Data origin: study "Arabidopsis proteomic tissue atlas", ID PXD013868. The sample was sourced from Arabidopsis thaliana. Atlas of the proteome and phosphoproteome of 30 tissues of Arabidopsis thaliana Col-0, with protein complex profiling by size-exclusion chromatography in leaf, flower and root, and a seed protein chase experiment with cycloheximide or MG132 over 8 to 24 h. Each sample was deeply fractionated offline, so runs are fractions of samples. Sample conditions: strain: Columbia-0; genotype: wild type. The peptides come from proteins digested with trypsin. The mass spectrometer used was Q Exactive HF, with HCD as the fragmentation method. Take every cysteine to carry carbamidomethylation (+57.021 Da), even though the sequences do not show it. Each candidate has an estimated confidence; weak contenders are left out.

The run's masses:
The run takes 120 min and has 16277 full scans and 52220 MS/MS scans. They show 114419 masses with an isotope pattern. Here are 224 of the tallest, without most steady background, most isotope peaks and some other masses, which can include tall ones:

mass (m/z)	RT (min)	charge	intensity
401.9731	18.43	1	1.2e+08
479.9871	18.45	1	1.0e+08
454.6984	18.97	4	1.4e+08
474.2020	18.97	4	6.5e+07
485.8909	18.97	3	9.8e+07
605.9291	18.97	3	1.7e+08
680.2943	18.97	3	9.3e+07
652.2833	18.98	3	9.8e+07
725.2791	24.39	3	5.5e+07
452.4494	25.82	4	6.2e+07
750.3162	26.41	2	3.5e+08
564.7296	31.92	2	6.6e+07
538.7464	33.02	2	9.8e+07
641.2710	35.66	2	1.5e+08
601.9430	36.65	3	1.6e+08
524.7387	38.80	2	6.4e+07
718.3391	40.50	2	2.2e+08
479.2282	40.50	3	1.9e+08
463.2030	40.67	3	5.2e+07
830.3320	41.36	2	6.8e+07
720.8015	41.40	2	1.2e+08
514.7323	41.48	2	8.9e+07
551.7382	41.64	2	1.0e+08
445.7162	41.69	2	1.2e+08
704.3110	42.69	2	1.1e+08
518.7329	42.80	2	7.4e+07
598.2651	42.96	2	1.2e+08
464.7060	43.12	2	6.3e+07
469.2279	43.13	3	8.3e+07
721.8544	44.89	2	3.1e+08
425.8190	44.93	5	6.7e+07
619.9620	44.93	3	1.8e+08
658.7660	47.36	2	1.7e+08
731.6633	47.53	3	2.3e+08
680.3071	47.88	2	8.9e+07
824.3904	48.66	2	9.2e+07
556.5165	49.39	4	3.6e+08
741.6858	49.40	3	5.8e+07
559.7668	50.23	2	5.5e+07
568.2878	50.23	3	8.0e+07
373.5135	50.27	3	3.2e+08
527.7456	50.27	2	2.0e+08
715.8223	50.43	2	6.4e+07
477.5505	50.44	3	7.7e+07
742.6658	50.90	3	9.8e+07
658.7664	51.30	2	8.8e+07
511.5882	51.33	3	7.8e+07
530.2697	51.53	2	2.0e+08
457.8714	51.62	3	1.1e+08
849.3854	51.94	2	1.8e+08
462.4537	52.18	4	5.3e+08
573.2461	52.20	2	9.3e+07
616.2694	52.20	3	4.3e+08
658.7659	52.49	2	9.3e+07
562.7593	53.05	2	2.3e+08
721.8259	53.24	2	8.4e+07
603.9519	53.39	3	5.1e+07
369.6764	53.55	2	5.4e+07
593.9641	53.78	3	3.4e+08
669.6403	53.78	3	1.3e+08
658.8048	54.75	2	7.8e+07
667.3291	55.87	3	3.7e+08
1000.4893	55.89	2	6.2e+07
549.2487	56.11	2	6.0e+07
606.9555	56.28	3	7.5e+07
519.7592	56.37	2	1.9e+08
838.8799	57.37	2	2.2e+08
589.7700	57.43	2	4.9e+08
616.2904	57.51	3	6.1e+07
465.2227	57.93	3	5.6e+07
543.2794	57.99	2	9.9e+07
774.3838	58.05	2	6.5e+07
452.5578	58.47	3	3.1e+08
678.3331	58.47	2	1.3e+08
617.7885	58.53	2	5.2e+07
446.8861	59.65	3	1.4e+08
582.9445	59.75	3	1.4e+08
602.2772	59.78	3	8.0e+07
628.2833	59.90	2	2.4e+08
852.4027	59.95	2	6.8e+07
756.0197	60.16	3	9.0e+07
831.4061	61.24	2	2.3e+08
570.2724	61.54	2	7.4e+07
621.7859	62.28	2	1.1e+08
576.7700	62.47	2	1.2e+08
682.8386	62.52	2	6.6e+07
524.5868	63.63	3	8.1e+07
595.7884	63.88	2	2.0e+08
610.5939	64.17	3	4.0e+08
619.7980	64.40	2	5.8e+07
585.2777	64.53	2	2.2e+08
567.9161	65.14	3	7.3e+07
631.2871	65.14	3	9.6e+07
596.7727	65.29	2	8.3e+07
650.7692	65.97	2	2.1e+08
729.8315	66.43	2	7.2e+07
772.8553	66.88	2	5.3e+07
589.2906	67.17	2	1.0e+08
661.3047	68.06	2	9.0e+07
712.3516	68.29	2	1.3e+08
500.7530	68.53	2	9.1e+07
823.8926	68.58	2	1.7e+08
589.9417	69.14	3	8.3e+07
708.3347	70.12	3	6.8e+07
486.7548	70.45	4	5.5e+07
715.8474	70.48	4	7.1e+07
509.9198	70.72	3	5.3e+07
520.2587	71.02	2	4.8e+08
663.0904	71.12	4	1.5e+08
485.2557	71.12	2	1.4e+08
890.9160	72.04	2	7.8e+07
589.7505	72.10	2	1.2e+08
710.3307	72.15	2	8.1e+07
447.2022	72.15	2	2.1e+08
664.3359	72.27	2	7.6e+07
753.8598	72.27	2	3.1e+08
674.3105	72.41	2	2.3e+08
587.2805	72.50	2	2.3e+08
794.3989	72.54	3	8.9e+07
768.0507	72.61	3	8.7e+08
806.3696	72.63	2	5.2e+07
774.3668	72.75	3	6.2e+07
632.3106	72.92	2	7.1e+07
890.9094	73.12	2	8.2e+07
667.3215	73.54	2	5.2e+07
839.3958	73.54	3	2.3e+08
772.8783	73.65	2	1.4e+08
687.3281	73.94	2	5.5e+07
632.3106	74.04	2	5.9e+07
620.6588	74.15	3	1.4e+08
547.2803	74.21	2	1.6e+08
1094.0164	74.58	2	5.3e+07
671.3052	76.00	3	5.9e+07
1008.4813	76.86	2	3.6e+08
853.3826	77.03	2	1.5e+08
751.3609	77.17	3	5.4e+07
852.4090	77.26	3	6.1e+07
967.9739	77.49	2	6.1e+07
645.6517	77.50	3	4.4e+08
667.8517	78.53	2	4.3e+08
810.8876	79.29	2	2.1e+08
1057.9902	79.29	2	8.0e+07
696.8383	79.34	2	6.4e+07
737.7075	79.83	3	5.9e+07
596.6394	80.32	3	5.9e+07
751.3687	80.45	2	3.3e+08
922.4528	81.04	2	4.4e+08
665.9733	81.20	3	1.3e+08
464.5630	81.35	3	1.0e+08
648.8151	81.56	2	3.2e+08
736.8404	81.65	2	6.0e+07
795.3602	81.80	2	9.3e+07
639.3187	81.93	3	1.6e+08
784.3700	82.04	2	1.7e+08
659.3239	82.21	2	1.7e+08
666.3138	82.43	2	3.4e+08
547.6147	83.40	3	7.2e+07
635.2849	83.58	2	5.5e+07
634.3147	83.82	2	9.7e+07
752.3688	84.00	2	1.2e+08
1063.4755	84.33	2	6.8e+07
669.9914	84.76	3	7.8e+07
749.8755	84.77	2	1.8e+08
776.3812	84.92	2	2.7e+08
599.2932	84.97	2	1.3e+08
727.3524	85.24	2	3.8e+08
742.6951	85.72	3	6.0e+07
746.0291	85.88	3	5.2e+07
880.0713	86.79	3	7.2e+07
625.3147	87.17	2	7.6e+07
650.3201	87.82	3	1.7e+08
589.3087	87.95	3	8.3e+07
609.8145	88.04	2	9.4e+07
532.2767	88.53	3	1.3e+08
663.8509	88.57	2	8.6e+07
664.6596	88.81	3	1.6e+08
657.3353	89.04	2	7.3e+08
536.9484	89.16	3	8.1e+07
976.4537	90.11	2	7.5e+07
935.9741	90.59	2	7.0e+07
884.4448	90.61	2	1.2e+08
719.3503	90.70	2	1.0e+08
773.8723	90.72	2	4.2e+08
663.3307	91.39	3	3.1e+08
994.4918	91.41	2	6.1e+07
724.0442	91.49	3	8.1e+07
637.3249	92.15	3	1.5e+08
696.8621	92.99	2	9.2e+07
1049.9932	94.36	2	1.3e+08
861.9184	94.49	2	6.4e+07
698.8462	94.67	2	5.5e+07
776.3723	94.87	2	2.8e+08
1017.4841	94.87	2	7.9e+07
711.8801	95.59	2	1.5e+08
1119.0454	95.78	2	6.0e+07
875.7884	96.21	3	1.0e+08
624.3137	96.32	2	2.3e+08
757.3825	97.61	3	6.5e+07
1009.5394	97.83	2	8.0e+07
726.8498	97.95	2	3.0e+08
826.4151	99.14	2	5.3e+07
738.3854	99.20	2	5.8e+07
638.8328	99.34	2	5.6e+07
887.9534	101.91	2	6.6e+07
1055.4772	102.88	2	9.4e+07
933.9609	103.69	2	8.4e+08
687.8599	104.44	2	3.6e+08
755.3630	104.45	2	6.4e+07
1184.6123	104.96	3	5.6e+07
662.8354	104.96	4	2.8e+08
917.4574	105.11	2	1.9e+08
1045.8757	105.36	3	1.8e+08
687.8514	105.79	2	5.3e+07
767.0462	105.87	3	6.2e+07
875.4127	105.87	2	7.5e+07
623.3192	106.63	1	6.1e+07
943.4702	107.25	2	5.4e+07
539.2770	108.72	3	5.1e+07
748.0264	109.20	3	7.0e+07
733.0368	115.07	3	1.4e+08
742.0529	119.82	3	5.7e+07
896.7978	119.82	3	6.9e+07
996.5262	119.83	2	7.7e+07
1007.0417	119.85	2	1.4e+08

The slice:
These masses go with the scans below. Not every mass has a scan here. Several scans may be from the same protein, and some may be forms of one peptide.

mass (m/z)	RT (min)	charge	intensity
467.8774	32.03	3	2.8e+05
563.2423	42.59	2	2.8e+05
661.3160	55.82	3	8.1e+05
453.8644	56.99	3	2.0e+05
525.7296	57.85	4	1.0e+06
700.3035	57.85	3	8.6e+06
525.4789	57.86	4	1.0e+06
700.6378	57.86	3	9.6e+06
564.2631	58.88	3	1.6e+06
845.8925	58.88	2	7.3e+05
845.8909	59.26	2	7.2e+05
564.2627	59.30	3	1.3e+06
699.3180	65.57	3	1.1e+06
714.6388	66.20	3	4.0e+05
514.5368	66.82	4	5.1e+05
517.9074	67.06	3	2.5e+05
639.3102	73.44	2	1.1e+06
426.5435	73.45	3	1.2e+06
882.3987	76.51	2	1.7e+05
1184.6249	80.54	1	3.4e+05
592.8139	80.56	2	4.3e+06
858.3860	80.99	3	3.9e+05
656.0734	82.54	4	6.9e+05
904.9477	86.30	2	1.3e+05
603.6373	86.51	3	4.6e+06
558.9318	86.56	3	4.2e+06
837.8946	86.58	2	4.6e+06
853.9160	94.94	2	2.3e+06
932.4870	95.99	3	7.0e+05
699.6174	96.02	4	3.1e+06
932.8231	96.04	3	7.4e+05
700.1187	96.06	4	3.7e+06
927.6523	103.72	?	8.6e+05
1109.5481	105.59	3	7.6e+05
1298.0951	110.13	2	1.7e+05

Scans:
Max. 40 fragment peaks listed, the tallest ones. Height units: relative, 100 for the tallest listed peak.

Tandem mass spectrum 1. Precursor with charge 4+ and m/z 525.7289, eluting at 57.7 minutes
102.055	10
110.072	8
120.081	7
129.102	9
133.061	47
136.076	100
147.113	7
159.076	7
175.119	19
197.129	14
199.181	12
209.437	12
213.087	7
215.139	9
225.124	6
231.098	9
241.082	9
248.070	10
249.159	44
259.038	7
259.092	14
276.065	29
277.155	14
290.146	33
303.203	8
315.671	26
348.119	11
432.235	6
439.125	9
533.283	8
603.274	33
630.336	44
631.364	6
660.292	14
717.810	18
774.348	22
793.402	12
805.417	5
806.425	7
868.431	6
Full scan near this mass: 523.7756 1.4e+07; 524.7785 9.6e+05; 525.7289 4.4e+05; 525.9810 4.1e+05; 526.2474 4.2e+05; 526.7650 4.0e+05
Putative peptide: DCYILDYQCHKPTDDR with an M+1 precursor (very strong)
From: 3-ketoacyl-CoA synthase 12 (KCS12, Q9SIB2)
Marked peaks:
H immonium 110.072
Y immonium 136.076
y1 175.119
a2 248.070
int YI-CO 249.159
b2 276.065
int YI 277.155
y2 290.146
b3 439.125
y5 603.274
y10++ 660.292
y11++ 717.810
y12++ 774.348
y7 868.431

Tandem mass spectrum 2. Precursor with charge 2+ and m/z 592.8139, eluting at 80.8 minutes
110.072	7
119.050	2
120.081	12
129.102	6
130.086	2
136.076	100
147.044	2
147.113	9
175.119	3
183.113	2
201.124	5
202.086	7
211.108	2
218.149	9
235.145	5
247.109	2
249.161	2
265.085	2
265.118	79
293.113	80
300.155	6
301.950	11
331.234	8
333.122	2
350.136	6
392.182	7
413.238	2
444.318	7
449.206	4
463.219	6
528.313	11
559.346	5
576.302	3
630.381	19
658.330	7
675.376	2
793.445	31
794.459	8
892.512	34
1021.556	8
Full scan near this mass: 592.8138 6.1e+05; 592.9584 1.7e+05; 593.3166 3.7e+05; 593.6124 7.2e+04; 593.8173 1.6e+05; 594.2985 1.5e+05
Putative peptide: YEVYADLLAK (very strong)
From: Beta-ureidopropionase (PYD3, Q8H183)
Marked peaks:
y1-H2O 129.102
y1-NH3 130.086
Y immonium 136.076
y1 147.113
y2-NH3 201.124
y2 218.149
a2 265.118
b2 293.113
int ADL 300.155
y3 331.234
int YAD 350.136
b3 392.182
int ADLL 413.238
y4 444.318
int VYAD 449.206
int EVYA 463.219
y5 559.346
y6 630.381
y7 793.445
y8 892.512
y9 1021.556

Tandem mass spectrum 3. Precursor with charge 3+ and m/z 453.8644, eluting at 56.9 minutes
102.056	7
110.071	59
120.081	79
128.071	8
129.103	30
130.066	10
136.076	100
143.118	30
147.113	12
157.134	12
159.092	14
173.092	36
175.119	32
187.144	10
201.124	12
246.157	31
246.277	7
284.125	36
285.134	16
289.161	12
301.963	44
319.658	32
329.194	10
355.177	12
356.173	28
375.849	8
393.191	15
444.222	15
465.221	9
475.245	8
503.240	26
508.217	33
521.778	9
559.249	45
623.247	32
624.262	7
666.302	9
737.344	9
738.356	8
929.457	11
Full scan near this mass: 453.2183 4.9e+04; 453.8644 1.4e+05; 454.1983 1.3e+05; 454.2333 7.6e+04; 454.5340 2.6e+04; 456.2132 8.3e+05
Putative peptide: AFHFYADDM(ox)AR (very strong)
From: DNA topoisomerase (AT9943_LOCUS8246, A0A7G2EDP8)
Marked peaks:
H immonium 110.071
F immonium 120.081
Y immonium 136.076
y1 175.119
y2 246.157
int FH 285.134
y3-CH4SO 329.194
b3 356.173
y3 393.191
y4-CH4SO 444.222
a4 475.245
b4 503.240
y4 508.217
y5-CH4SO 559.249
y5 623.247
b5 666.302
b6 737.344

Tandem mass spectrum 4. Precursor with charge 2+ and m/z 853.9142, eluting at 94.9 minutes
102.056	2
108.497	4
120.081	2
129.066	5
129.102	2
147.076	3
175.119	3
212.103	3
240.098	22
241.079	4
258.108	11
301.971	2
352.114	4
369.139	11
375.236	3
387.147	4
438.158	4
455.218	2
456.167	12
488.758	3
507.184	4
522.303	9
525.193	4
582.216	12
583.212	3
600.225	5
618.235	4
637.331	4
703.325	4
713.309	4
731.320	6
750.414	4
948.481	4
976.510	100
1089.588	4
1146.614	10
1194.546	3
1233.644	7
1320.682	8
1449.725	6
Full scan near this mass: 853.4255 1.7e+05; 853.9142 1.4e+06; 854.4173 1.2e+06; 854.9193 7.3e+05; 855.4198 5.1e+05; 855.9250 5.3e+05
Putative peptide: EQESSGIPELDFSLR (very strong)
From: Translocase of chloroplast 90, chloroplastic (TOC90, Q6S5G3)
Marked peaks:
a1 102.056
F immonium 120.081
y1 175.119
b2-H2O 240.098
b2-NH3 241.079
b2 258.108
b3-H2O 369.139
y3 375.236
b3 387.147
b4-H2O 456.167
y8++ 488.758
y4 522.303
b6-H2O 600.225
b6 618.235
y5 637.331
a7 703.325
b7-H2O 713.309
b7 731.320
y6 750.414
y8 976.510
y9 1089.588
y10 1146.614
y11 1233.644
y12 1320.682
y13 1449.725

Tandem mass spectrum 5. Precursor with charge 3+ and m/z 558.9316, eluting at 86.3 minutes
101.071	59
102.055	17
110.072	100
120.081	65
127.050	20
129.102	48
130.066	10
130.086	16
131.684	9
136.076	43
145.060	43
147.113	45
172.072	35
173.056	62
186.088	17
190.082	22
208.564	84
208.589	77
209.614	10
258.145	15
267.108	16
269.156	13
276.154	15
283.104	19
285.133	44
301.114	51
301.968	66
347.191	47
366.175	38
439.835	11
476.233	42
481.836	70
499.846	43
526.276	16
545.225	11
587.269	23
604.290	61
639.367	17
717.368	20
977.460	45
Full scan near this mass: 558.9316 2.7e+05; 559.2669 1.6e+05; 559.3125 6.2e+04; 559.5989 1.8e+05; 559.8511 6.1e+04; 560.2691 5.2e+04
Putative peptide: DGQLFHEMIQEAEK (very strong)
From: DNA topoisomerase (AT9943_LOCUS8246, A0A7G2EDP8)
Marked peaks:
Q immonium 101.071
E immonium 102.055
H immonium 110.072
F immonium 120.081
y1-H2O 129.102
y2-NH3++ 130.066
y1-NH3 130.086
a2 145.060
y1 147.113
b2 173.056
int GQ 186.088
y2-H2O 258.145
int HE 267.108
y2 276.154
b3-H2O 283.104
int FH 285.133
b3 301.114
y3 347.191
y4 476.233
int QLFH 526.276
y5-NH3 587.269
y5 604.290
y6 717.368
y8 977.460

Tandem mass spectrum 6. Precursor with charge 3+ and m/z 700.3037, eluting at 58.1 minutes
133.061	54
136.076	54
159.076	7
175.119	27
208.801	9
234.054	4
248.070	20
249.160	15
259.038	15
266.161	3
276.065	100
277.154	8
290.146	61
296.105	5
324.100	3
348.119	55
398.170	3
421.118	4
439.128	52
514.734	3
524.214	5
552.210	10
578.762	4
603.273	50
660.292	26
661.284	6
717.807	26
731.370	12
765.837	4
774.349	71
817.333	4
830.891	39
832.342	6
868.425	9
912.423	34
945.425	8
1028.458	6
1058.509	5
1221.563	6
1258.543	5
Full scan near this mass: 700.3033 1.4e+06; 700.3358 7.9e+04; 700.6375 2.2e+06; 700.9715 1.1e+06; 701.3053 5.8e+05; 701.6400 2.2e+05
Putative peptide: DCYILDYQCHKPTDDR (very strong)
From: 3-ketoacyl-CoA synthase 12 (KCS12, Q9SIB2)
Marked peaks:
Y immonium 136.076
y1 175.119
a2 248.070
int YI-CO 249.160
int HK 266.161
b2 276.065
int YI 277.154
y2 290.146
int CY-CO 296.105
int CY 324.100
b3-H2O 421.118
b3 439.128
y8++ 514.734
a4 524.214
b4 552.210
y9++ 578.762
y5 603.273
y10++ 660.292
y11++ 717.807
y6 731.370
y12-NH3++ 765.837
y12++ 774.349
y13++ 830.891
y7 868.425
y14++ 912.423
y8 1028.458

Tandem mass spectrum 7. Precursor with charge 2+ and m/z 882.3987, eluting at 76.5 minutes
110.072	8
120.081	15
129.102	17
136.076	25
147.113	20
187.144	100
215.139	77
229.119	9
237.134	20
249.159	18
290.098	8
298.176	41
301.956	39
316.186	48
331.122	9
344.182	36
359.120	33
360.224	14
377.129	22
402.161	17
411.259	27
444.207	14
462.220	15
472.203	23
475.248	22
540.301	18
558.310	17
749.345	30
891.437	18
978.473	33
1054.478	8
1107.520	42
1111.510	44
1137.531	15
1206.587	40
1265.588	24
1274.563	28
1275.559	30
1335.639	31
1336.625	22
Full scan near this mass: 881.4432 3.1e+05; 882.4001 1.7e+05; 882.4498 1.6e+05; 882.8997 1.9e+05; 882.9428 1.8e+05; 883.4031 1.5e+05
Putative peptide: SSDSIYGGTFPDENFK (strong)
From: Peptidyl-prolyl cis-trans isomerase CYP21-1 (CYP21-1, O49605)
Marked peaks:
F immonium 120.081
y1-H2O 129.102
Y immonium 136.076
y1 147.113
b3 290.098
b4-H2O 359.120
b4 377.129
b5-H2O 472.203
y6 749.345
y9 1054.478
y10 1111.510
y11 1274.563
y11 isotope 1275.559

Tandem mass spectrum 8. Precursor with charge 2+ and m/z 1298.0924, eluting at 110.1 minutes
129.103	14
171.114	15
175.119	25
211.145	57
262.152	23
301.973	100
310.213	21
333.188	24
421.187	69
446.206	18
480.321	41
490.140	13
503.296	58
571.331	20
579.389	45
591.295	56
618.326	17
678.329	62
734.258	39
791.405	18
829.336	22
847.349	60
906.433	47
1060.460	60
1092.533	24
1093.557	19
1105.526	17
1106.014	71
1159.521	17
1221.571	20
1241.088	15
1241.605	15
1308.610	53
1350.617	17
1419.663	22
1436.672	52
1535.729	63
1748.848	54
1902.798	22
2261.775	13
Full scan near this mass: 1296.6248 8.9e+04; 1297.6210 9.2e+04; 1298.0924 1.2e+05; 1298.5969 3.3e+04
Putative peptide: DGSDDPFINVVQSESVDLSGLGCGK (very strong)
From: Probable carboxylesterase 13 (CXE13, Q9SMM9)
Marked peaks:
y1-H2O 129.103
int GL 171.114
y4 421.187
b5 490.140
y6 591.295
y7 678.329
b7 734.258
y8 791.405
b8-H2O 829.336
b8 847.349
y9 906.433
b10 1060.460
y11 1092.533
b11 1159.521
y12 1221.571
y13 1308.610
y14-NH3 1419.663
y14 1436.672
y15 1535.729
y17 1748.848

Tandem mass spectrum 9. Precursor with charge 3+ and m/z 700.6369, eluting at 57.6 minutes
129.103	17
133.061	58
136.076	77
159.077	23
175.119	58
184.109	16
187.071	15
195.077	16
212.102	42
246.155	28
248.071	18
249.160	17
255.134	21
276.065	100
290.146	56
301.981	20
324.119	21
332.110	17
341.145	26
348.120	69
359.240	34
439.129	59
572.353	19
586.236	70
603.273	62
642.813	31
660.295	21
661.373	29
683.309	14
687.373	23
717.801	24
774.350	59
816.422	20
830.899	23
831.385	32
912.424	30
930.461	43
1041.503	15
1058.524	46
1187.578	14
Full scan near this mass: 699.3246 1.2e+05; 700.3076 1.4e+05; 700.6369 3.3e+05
Putative peptide: DCYILDYQCHKPTDDR with an M+1 precursor (very strong)
From: 3-ketoacyl-CoA synthase 12 (KCS12, Q9SIB2)
Marked peaks:
Y immonium 136.076
y1 175.119
a2 248.071
b2 276.065
y2 290.146
int TDD 332.110
b3 439.129
y5 603.273
y10++ 660.295
y11++ 717.801
y12++ 774.350
y13++ 830.899
y14++ 912.424

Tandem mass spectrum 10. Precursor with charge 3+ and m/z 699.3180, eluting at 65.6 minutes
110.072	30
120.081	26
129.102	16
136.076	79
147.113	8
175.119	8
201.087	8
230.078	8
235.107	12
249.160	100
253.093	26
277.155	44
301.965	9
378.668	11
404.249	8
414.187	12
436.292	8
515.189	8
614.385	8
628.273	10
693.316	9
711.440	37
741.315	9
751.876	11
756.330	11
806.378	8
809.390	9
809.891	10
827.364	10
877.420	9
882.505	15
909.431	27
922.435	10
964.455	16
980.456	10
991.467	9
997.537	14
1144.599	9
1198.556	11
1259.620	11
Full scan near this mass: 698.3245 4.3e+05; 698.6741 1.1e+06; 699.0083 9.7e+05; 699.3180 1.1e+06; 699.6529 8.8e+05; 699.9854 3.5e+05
Putative peptide: HDFDLQAASFSADKEQMR (strong)
From: Beta-ureidopropionase (PYD3, Q8H183)
Marked peaks:
H immonium 110.072
F immonium 120.081
y1 175.119
b2 253.093
b6++ 378.668
b7++ 414.187
b4 515.189
b5 628.273
parent-H2O+++ 693.316
b6 756.330
y6 806.378
b7 827.364
y7 877.420
y16++ 922.435
y8 964.455
y10 1198.556

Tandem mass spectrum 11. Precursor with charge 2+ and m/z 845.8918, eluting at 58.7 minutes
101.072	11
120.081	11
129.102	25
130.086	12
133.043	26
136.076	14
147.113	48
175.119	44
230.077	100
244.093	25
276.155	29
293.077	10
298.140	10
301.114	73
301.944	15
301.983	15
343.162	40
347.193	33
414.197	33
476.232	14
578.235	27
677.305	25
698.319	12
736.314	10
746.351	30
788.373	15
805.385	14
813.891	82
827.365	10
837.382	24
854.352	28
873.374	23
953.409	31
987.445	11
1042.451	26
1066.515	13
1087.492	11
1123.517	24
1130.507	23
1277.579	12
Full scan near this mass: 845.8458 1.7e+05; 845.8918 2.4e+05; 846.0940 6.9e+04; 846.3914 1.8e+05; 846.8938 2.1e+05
Relative to scan 5, the neutral mass is about 16.00 Da heavier. Shared peaks include that scan's b3, y1, y2, y3 and y4.
Putative peptide: DGQLFHEM(ox)IQEAEK (very strong)
From: DNA topoisomerase (AT9943_LOCUS8246, A0A7G2EDP8)
Marked peaks:
Q immonium 101.072
F immonium 120.081
y1-H2O 129.102
y1-NH3 130.086
y1 147.113
y2 276.155
b3 301.114
y3 347.193
b4 414.197
y4 476.232
b6 698.319
y13++ 788.373
parent-CH4SO++ 813.891
b7 827.365
parent-NH3++ 837.382
y9-CH4SO 1066.515
b9 1087.492
y9 1130.507
y10 1277.579

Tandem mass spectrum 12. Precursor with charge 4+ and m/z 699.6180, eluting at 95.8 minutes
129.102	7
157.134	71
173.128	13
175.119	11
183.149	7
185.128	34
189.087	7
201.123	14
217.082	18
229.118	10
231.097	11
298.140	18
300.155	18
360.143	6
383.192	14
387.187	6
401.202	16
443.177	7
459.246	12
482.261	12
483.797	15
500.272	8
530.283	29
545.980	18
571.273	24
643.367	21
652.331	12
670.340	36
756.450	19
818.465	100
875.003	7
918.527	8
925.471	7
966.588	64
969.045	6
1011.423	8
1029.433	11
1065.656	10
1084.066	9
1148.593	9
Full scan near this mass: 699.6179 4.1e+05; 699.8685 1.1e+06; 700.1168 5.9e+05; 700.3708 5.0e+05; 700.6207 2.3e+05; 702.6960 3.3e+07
Putative peptide: ALDTVEDDTSIPTDEKVPILIAFHR (very strong)
From: Squalene synthase 1 (SQS1, P53799)
Marked peaks:
a2 157.134
int TV-CO 173.128
y1 175.119
b2 185.128
int TS 189.087
int TV 201.123
int DT 217.082
int LD 229.118
b3 300.155
b4-H2O 383.192
b4 401.202
int PTDE 443.177
y3 459.246
b5-H2O 482.261
y8++ 483.797
b5 500.272
y4 530.283
y14+++ 545.980
int PTDEK 571.273
y5 643.367
int PTDEKV 670.340
y6 756.450
y14++ 818.465
y15++ 875.003
y16++ 918.527
y8 966.588
y17++ 969.045
b10-H2O 1029.433
y9 1065.656
y19++ 1084.066
y20++ 1148.593

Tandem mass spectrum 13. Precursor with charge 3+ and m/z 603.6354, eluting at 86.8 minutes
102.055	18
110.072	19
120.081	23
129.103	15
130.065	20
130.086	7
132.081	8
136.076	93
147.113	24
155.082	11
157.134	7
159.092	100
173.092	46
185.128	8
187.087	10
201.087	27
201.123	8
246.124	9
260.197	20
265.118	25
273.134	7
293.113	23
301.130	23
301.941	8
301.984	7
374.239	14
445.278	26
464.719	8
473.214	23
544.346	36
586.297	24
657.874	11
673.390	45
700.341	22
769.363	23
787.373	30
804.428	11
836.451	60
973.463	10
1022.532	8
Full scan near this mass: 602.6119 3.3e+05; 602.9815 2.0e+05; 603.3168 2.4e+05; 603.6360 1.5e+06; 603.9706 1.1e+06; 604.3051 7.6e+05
Putative peptide: HYTALNSWYEVANLK (very strong)
From: hypothetical protein (At3g11800, A0A5S9XBU1)
Marked peaks:
E immonium 102.055
H immonium 110.072
y1-H2O 129.103
y1-NH3 130.086
Y immonium 136.076
y1 147.113
int TA-H2O 155.082
int AL-CO 157.134
W immonium 159.092
int TA 173.092
int AL 185.128
y2 260.197
int YT 265.118
a2 273.134
int YE 293.113
b2 301.130
y3 374.239
y4 445.278
b4 473.214
y5 544.346
b5 586.297
y6 673.390
b6 700.341
b7-H2O 769.363
b7 787.373
y7 836.451
y8 1022.532

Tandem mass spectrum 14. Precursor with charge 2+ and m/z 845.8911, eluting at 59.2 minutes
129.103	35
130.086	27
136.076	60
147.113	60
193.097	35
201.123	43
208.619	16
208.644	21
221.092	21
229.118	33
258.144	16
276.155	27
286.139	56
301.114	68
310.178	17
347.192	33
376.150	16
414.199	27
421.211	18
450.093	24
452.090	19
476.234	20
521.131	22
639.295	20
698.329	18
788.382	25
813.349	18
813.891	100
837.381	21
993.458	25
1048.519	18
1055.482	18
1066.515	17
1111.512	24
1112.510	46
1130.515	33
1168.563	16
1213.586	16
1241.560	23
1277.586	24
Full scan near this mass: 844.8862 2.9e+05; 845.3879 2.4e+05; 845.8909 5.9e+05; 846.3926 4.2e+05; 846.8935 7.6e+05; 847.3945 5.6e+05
Same precursor as scan 11. Shared peaks include scan 11's b6, y1, y2, y3, y4, y9, y10 and y13++.
Putative peptide: DGQLFHEM(ox)IQEAEK (very strong)
From: DNA topoisomerase (AT9943_LOCUS8246, A0A7G2EDP8)
Marked peaks:
y1-H2O 129.103
y1-NH3 130.086
y1 147.113
y2-H2O 258.144
y2 276.155
b3 301.114
y3 347.192
b4 414.199
y4 476.234
y10++ 639.295
b6 698.329
y13++ 788.382
parent-CH4SO++ 813.891
parent-NH3++ 837.381
y8 993.458
y9-CH4SO 1066.515
y9-H2O 1112.510
y9 1130.515
y10-CH4SO 1213.586
y10 1277.586

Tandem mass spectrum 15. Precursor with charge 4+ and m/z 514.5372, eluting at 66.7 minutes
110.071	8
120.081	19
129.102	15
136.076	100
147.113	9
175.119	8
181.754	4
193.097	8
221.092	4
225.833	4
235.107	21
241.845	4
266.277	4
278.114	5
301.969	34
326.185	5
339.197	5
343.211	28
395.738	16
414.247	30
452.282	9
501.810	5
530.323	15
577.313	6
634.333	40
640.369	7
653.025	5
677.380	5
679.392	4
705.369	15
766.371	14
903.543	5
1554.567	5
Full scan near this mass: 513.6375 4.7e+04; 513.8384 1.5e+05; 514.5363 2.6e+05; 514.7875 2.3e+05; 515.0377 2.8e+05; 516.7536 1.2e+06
Putative peptide: RLNHGVLLVGYGAAGYAPAR (very strong)
From: Cysteine protease RD19A (RD19A, P43296)
Marked peaks:
H immonium 110.071
Y immonium 136.076
y1 175.119
int GY-CO 193.097
int GY 221.092
int YA 235.107
int GYG 278.114
y3-NH3 326.185
b6++ 339.197
y3 343.211
b7++ 395.738
y4 414.247
b8++ 452.282
b9++ 501.810
b10++ 530.323
y5 577.313
y6 634.333
b12++ 640.369
b6 677.380
y7 705.369
b8 903.543

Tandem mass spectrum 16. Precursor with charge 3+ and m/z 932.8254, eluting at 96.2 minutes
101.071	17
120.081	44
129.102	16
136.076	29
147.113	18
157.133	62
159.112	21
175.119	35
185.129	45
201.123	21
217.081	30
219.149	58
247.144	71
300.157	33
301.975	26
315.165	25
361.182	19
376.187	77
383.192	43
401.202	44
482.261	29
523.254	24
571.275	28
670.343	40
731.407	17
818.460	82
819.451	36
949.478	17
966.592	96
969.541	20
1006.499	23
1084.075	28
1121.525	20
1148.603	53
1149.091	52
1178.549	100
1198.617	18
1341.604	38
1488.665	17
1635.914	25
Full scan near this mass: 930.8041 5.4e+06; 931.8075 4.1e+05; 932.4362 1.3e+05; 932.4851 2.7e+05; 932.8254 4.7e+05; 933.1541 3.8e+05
Putative peptide: ALDTVEDDTSIPTDEKVPILIAFHR with an M+1 precursor (strong)
From: Squalene synthase 1 (SQS1, P53799)
Marked peaks:
F immonium 120.081
a2 157.133
y1 175.119
b2 185.129
int TV 201.123
int DT 217.081
b3 300.157
b4-H2O 383.192
b4 401.202
b5-H2O 482.261
int PTDEK 571.275
int PTDEKV 670.343
y14++ 818.460
y8 966.592
y19++ 1084.075
y20++ 1148.603
y14 1635.914

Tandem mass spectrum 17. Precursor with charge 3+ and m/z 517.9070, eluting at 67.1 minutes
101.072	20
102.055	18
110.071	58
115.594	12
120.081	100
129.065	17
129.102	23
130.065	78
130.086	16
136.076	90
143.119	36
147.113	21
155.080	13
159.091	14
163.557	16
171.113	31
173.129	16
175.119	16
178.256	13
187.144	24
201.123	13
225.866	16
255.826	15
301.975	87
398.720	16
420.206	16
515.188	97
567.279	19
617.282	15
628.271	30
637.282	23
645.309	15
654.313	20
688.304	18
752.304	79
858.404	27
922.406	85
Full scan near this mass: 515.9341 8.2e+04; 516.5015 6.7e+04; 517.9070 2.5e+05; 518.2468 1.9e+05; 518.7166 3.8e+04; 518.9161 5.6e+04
Compared with scan 10, the neutral mass is about 544.23 Da lighter. Recurring here: that scan's b4 and b5. Moved by the same mass: scan 10's y10 to 654.313 (y6 here).
Putative peptide: HDFDLQAASFSADK (strong)
From: Beta-ureidopropionase (PYD3, Q8H183)
Marked peaks:
Q immonium 101.072
H immonium 110.071
F immonium 120.081
y1-H2O 129.102
y1-NH3 130.086
y1 147.113
y4 420.206
b4 515.188
y5 567.279
b5 628.271
y6-NH3 637.282
y6 654.313

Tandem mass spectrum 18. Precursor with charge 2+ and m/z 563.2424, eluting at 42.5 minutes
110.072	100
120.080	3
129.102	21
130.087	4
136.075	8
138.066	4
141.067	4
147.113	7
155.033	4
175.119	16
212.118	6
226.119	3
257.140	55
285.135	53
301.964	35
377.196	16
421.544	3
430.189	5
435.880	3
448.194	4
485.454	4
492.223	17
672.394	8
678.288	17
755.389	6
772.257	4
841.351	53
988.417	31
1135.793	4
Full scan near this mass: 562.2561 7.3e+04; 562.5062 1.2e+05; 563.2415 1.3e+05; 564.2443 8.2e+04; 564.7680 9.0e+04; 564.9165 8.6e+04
Putative peptide: HFYADDMAR (very strong)
From: DNA topoisomerase (AT9943_LOCUS8246, A0A7G2EDP8)
Marked peaks:
H immonium 110.072
F immonium 120.080
Y immonium 136.075
y1 175.119
a2 257.140
b2 285.135
y3 377.196
b3-H2O 430.189
b3 448.194
y4 492.223
y6 678.288
y7 841.351
y8 988.417

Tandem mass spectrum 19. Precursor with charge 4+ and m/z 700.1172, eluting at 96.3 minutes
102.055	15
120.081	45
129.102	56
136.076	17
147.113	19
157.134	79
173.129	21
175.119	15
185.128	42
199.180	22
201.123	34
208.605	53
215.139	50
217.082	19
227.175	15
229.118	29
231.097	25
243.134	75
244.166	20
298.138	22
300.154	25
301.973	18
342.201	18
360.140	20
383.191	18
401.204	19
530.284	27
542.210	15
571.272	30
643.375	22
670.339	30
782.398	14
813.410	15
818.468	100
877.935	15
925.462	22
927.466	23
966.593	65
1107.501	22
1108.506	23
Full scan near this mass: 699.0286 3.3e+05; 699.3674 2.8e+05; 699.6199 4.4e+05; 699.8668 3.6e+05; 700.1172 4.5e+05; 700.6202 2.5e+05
Putative peptide: ALDTVEDDTSIPTDEKVPILIAFHR with an M+2 precursor (strong)
From: Squalene synthase 1 (SQS1, P53799)
Marked peaks:
E immonium 102.055
F immonium 120.081
a2 157.134
y1 175.119
b2 185.128
b3 300.154
b4-H2O 383.191
b4 401.204
y4 530.284
int PTDEK 571.272
y5 643.375
int PTDEKV 670.339
y14++ 818.468
y8 966.593

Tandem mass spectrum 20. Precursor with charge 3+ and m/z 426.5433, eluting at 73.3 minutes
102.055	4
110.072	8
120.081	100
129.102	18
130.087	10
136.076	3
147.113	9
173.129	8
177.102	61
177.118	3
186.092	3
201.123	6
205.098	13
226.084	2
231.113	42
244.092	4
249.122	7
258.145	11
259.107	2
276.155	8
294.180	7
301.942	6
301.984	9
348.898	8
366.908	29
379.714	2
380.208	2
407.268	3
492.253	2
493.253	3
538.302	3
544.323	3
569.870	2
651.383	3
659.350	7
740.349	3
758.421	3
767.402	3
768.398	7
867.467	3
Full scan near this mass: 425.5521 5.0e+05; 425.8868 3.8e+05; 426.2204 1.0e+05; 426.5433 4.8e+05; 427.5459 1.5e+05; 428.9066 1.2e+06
Putative peptide: EFNEVDHLFK (very strong)
From: Autophagy-related protein 9 (ATG9, Q8RUS5)
Marked peaks:
a1 102.055
H immonium 110.072
F immonium 120.081
y1-H2O 129.102
y1-NH3 130.087
y1 147.113
a2 249.122
b2-H2O 259.107
y2 294.180
y6++ 379.714
y3 407.268
y8-H2O++ 492.253
y4 544.323
y5 659.350
y6 758.421

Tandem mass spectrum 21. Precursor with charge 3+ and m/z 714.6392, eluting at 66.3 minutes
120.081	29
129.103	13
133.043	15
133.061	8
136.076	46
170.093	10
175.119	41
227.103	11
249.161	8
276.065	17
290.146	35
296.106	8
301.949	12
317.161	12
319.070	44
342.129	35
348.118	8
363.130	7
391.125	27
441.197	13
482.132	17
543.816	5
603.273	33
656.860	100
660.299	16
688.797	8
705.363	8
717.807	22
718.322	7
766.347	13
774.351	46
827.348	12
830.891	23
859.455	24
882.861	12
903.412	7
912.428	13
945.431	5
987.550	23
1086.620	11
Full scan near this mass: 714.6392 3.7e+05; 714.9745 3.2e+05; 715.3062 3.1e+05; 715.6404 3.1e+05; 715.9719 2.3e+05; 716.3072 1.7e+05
Against scan 6, the neutral mass is about 43.01 Da heavier. The peaks in common include scan 6's y1, y2, y5, y10++, y11++, y12++, y13++ and y14++. Shifted by that mass: scan 6's b2 to 319.070, b3 to 482.132.
Putative peptide: (carb)-DCYILDYQCHKPTDDR (moderate)
From: 3-ketoacyl-CoA synthase 12 (KCS12, Q9SIB2), if the peptide is right
Marked peaks:
C(cam) immonium 133.043
Y immonium 136.076
y1 175.119
y2 290.146
b2 319.070
b3 482.132
y5 603.273
y10++ 660.299
y11++ 717.807
y12++ 774.351
y13++ 830.891
y14-H2O++ 903.412
y14++ 912.428

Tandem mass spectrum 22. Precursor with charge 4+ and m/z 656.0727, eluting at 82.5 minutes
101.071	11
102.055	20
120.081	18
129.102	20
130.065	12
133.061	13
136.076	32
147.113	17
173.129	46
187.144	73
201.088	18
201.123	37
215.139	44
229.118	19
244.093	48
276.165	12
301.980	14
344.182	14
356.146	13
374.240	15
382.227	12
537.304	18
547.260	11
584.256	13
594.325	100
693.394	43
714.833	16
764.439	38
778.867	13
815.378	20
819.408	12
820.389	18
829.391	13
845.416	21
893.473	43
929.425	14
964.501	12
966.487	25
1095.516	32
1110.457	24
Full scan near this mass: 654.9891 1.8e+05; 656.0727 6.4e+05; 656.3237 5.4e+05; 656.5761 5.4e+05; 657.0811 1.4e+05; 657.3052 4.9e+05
Putative peptide: GKDKEWTPEELDQTAEAVGYGAVK (strong)
From: Arginine--tRNA ligase, chloroplastic/mitochondrial (EMB1027, O23247)
Marked peaks:
Q immonium 101.071
E immonium 102.055
y1-H2O 129.102
Y immonium 136.076
y1 147.113
int AE 201.088
int LD-CO 201.123
int LD 229.118
int DQ 244.093
int PEE 356.146
y4 374.240
y5 537.304
int PEELD 584.256
y6 594.325
y7 693.394
b12++ 714.833
b13++ 778.867
b14-H2O++ 820.389
b14++ 829.391
b7 845.416
y9 893.473
b16++ 929.425

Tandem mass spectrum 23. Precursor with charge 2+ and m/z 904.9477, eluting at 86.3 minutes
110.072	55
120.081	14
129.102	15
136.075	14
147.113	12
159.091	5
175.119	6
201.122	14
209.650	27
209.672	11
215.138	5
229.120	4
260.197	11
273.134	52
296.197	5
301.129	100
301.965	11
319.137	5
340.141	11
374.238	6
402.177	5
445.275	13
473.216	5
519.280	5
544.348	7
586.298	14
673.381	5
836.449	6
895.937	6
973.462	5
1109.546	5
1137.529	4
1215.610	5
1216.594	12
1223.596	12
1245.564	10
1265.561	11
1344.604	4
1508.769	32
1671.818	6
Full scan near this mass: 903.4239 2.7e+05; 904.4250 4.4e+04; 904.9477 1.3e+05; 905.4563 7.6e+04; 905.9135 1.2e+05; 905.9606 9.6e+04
Same neutral mass as scan 13, in a different charge state and at about the same time. The peaks in common include scan 13's b5, y1, y2, y3, y4, y5, y6 and y7.
Putative peptide: HYTALNSWYEVANLK (strong)
From: hypothetical protein (At3g11800, A0A5S9XBU1)
Marked peaks:
H immonium 110.072
y1-H2O 129.102
Y immonium 136.075
y1 147.113
W immonium 159.091
y2 260.197
a2 273.134
b2 301.129
y3 374.238
b3 402.177
y4 445.275
b4 473.216
y5 544.348
b5 586.298
y6 673.381
y7 836.449
parent-H2O++ 895.937
b8 973.462
y9 1109.546
y10 1223.596
b10 1265.561
y13 1508.769
y14 1671.818

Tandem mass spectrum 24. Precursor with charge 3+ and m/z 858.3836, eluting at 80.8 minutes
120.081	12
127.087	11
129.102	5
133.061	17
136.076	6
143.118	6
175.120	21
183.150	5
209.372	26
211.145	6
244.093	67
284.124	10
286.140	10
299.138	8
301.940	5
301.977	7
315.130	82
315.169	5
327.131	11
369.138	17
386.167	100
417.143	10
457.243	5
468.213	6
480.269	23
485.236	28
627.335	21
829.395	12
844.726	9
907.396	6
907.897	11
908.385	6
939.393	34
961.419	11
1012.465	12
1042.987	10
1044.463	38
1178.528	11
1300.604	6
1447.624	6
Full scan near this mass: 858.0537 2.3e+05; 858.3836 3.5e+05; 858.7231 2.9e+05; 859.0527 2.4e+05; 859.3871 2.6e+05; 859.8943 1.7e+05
Putative peptide: DQAAVPLPDM(ox)AGPDSFDSDFPAHR with an M+1 precursor (strong)
From: Translocase of chloroplast 90, chloroplastic (TOC90, Q6S5G3)
Marked peaks:
F immonium 120.081
y1 175.120
int PL-CO 183.150
int PL 211.145
b2 244.093
b3 315.130
b4-NH3 369.138
b4 386.167
a5 457.243
b5-NH3 468.213
y4 480.269
b5 485.236
y5 627.335
y7 829.395
y17-CH4SO++ 907.396
y17-CH4SO++ isotope 907.897
y17++ 939.393
y19-CH4SO++ 1012.465
y19++ 1044.463
y10 1178.528
y13 1447.624

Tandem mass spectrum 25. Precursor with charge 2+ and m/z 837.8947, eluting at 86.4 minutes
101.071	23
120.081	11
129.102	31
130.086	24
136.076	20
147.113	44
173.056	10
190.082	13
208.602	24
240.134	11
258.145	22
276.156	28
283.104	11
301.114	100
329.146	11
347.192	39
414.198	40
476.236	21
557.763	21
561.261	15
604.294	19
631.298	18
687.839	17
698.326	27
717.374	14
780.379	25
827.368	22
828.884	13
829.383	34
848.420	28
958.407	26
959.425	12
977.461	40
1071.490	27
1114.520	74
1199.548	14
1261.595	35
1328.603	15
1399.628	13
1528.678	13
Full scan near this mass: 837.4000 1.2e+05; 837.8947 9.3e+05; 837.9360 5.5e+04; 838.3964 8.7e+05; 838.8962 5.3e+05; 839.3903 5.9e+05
Same neutral mass as scan 5, in a different charge state and at about the same time. Recurring here: scan 5's b3, y1, y2, y3, y4, y5, y6 and y8.
Putative peptide: DGQLFHEMIQEAEK (very strong)
From: DNA topoisomerase (AT9943_LOCUS8246, A0A7G2EDP8)
Marked peaks:
Q immonium 101.071
F immonium 120.081
y1-H2O 129.102
y1-NH3 130.086
y1 147.113
b2 173.056
y2-H2O 258.145
y2 276.156
b3-H2O 283.104
b3 301.114
int QEA 329.146
y3 347.192
b4 414.198
y4 476.236
y9++ 557.763
b5 561.261
y5 604.294
y10++ 631.298
y11++ 687.839
b6 698.326
y6 717.374
y13++ 780.379
b7 827.368
parent-H2O++ 828.884
parent-NH3++ 829.383
y7 848.420
b8 958.407
y8 977.461
b9 1071.490
y9 1114.520
b10 1199.548
y10 1261.595
b11 1328.603
b12 1399.628
b13 1528.678

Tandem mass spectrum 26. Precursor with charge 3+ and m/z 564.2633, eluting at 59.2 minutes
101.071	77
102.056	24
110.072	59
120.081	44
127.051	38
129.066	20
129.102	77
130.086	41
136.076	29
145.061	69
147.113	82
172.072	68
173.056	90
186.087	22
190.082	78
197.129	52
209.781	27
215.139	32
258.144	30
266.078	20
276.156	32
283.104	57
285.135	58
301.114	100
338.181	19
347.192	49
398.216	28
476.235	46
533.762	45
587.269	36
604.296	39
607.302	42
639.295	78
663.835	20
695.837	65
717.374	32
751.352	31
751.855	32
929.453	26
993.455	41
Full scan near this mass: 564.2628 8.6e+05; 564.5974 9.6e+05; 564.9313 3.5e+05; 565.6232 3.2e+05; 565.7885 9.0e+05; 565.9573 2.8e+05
Same neutral mass as scan 14, at another charge and at about the same time. The peaks in common include scan 14's b3, y1, y2, y3, y4, y8 and y10++.
Putative peptide: DGQLFHEM(ox)IQEAEK (very strong)
From: DNA topoisomerase (AT9943_LOCUS8246, A0A7G2EDP8)
Marked peaks:
Q immonium 101.071
E immonium 102.056
H immonium 110.072
F immonium 120.081
y1-H2O 129.102
y1-NH3 130.086
a2 145.061
y1 147.113
b2 173.056
int GQ 186.087
y2-H2O 258.144
y2 276.156
b3-H2O 283.104
int FH 285.135
b3 301.114
y3 347.192
int LFH 398.216
y4 476.235
y5-NH3 587.269
y5 604.296
y10++ 639.295
y11-CH4SO++ 663.835
y11++ 695.837
y6 717.374
y12-NH3++ 751.352
y12-NH3++ isotope 751.855
y8-CH4SO 929.453
y8 993.455

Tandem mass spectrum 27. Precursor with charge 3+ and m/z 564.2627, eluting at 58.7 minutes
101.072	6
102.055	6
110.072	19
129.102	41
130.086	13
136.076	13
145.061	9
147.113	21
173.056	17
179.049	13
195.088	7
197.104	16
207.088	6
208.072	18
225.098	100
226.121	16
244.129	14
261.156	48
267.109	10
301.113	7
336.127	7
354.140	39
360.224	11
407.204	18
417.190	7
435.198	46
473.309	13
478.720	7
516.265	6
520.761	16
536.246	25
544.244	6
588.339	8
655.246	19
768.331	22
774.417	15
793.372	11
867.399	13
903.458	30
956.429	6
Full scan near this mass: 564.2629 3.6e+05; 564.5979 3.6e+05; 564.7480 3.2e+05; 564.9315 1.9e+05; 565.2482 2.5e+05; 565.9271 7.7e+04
Same precursor as scan 26. Recurring here: scan 26's b2, b3 and y1.
Putative peptide: DGQLFHEM(ox)IQEAEK (strong)
From: DNA topoisomerase (AT9943_LOCUS8246, A0A7G2EDP8)
Marked peaks:
Q immonium 101.072
E immonium 102.055
H immonium 110.072
y1-H2O 129.102
y1-NH3 130.086
a2 145.061
y1 147.113
b2 173.056
b3 301.113
b9++ 544.244

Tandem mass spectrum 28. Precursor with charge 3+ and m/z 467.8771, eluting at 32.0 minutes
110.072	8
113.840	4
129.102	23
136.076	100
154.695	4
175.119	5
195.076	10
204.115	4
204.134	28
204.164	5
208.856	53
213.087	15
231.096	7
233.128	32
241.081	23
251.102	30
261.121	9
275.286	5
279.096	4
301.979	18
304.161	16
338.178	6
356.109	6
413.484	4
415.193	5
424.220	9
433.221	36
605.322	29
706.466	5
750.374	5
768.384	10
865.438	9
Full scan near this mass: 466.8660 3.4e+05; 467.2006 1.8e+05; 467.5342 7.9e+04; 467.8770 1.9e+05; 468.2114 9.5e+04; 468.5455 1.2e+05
Putative peptide: EEDYPYTGKDGK (strong)
From: Cysteine protease RD19A (RD19A, P43296)
Marked peaks:
y1-H2O 129.102
Y immonium 136.076
y2 204.134
a2 231.096
int YP-CO 233.128
b2-H2O 241.081
int DY-CO 251.102
int YP 261.121
int DY 279.096
b3-H2O 356.109
y8-H2O++ 424.220
y8++ 433.221
y6 605.322
y7-H2O 750.374
y7 768.384
y8 865.438

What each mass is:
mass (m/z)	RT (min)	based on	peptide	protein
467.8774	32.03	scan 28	EEDYPYTGKDGK	RD19A
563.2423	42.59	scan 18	HFYADDMAR	DNA topoisomerase (A0A7G2EDP8)
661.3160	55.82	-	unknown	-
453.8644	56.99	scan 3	AFHFYADDM(ox)AR	DNA topoisomerase (A0A7G2EDP8)
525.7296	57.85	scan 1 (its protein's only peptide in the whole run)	DCYILDYQCHKPTDDR with an M+1 precursor	KCS12 (rests on one peptide)
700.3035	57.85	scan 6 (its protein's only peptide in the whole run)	DCYILDYQCHKPTDDR	KCS12 (rests on one peptide)
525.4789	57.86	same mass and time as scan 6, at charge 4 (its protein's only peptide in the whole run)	DCYILDYQCHKPTDDR	KCS12 (rests on one peptide)
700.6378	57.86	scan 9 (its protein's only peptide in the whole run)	DCYILDYQCHKPTDDR with an M+1 precursor	KCS12 (rests on one peptide)
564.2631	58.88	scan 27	DGQLFHEM(ox)IQEAEK	DNA topoisomerase (A0A7G2EDP8)
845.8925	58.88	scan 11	DGQLFHEM(ox)IQEAEK	DNA topoisomerase (A0A7G2EDP8)
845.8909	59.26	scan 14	DGQLFHEM(ox)IQEAEK	DNA topoisomerase (A0A7G2EDP8)
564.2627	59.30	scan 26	DGQLFHEM(ox)IQEAEK	DNA topoisomerase (A0A7G2EDP8)
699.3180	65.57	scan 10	HDFDLQAASFSADKEQMR	PYD3
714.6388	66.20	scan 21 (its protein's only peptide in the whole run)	(carb)-DCYILDYQCHKPTDDR (uncertain)	KCS12, if the peptide is right (rests on one peptide)
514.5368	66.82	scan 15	RLNHGVLLVGYGAAGYAPAR	RD19A
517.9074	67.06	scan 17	HDFDLQAASFSADK	PYD3
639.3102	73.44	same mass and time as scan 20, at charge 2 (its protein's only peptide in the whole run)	EFNEVDHLFK	ATG9 (rests on one peptide)
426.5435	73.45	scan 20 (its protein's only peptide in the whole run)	EFNEVDHLFK	ATG9 (rests on one peptide)
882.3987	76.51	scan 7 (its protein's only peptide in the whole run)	SSDSIYGGTFPDENFK	CYP21-1 (rests on one peptide)
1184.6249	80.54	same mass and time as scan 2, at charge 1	YEVYADLLAK	PYD3
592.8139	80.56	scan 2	YEVYADLLAK	PYD3
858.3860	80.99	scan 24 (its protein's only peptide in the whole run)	DQAAVPLPDM(ox)AGPDSFDSDFPAHR with an M+1 precursor	TOC90 (rests on one peptide)
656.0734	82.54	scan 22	GKDKEWTPEELDQTAEAVGYGAVK	EMB1027
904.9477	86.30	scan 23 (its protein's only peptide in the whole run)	HYTALNSWYEVANLK	hypothetical protein (A0A5S9XBU1) (rests on one peptide)
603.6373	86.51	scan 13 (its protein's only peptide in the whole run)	HYTALNSWYEVANLK	hypothetical protein (A0A5S9XBU1) (rests on one peptide)
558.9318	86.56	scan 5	DGQLFHEMIQEAEK	DNA topoisomerase (A0A7G2EDP8)
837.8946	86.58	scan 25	DGQLFHEMIQEAEK	DNA topoisomerase (A0A7G2EDP8)
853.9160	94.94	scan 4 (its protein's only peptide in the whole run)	EQESSGIPELDFSLR	TOC90 (rests on one peptide)
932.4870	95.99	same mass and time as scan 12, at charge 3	ALDTVEDDTSIPTDEKVPILIAFHR	SQS1
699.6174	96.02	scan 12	ALDTVEDDTSIPTDEKVPILIAFHR	SQS1
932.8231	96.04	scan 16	ALDTVEDDTSIPTDEKVPILIAFHR with an M+1 precursor	SQS1
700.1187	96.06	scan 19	ALDTVEDDTSIPTDEKVPILIAFHR with an M+2 precursor	SQS1
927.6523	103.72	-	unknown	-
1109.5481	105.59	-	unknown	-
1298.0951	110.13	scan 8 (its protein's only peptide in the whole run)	DGSDDPFINVVQSESVDLSGLGCGK	CXE13 (rests on one peptide)

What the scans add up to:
- Scans 2, 10 and 17: 3 peptides of Beta-ureidopropionase (PYD3, Q8H183). These scans cover residues 68-85 and 378-387 of its 408 residues.
- Scans 3, 5, 11, 14, 18, 25, 26 and 27: 3 peptides of DNA topoisomerase (AT9943_LOCUS8246, A0A7G2EDP8). These scans cover residues 907-917 and 1032-1045 of its 1099 residues.
- Scans 4 and 24: 2 peptides of Translocase of chloroplast 90, chloroplastic (TOC90, Q6S5G3). These scans cover residues 154-168 and 505-528 of its 793 residues.
- Scans 15 and 28: 2 peptides of Cysteine protease RD19A (RD19A, P43296). These scans cover residues 227-238 and 299-318 of its 368 residues.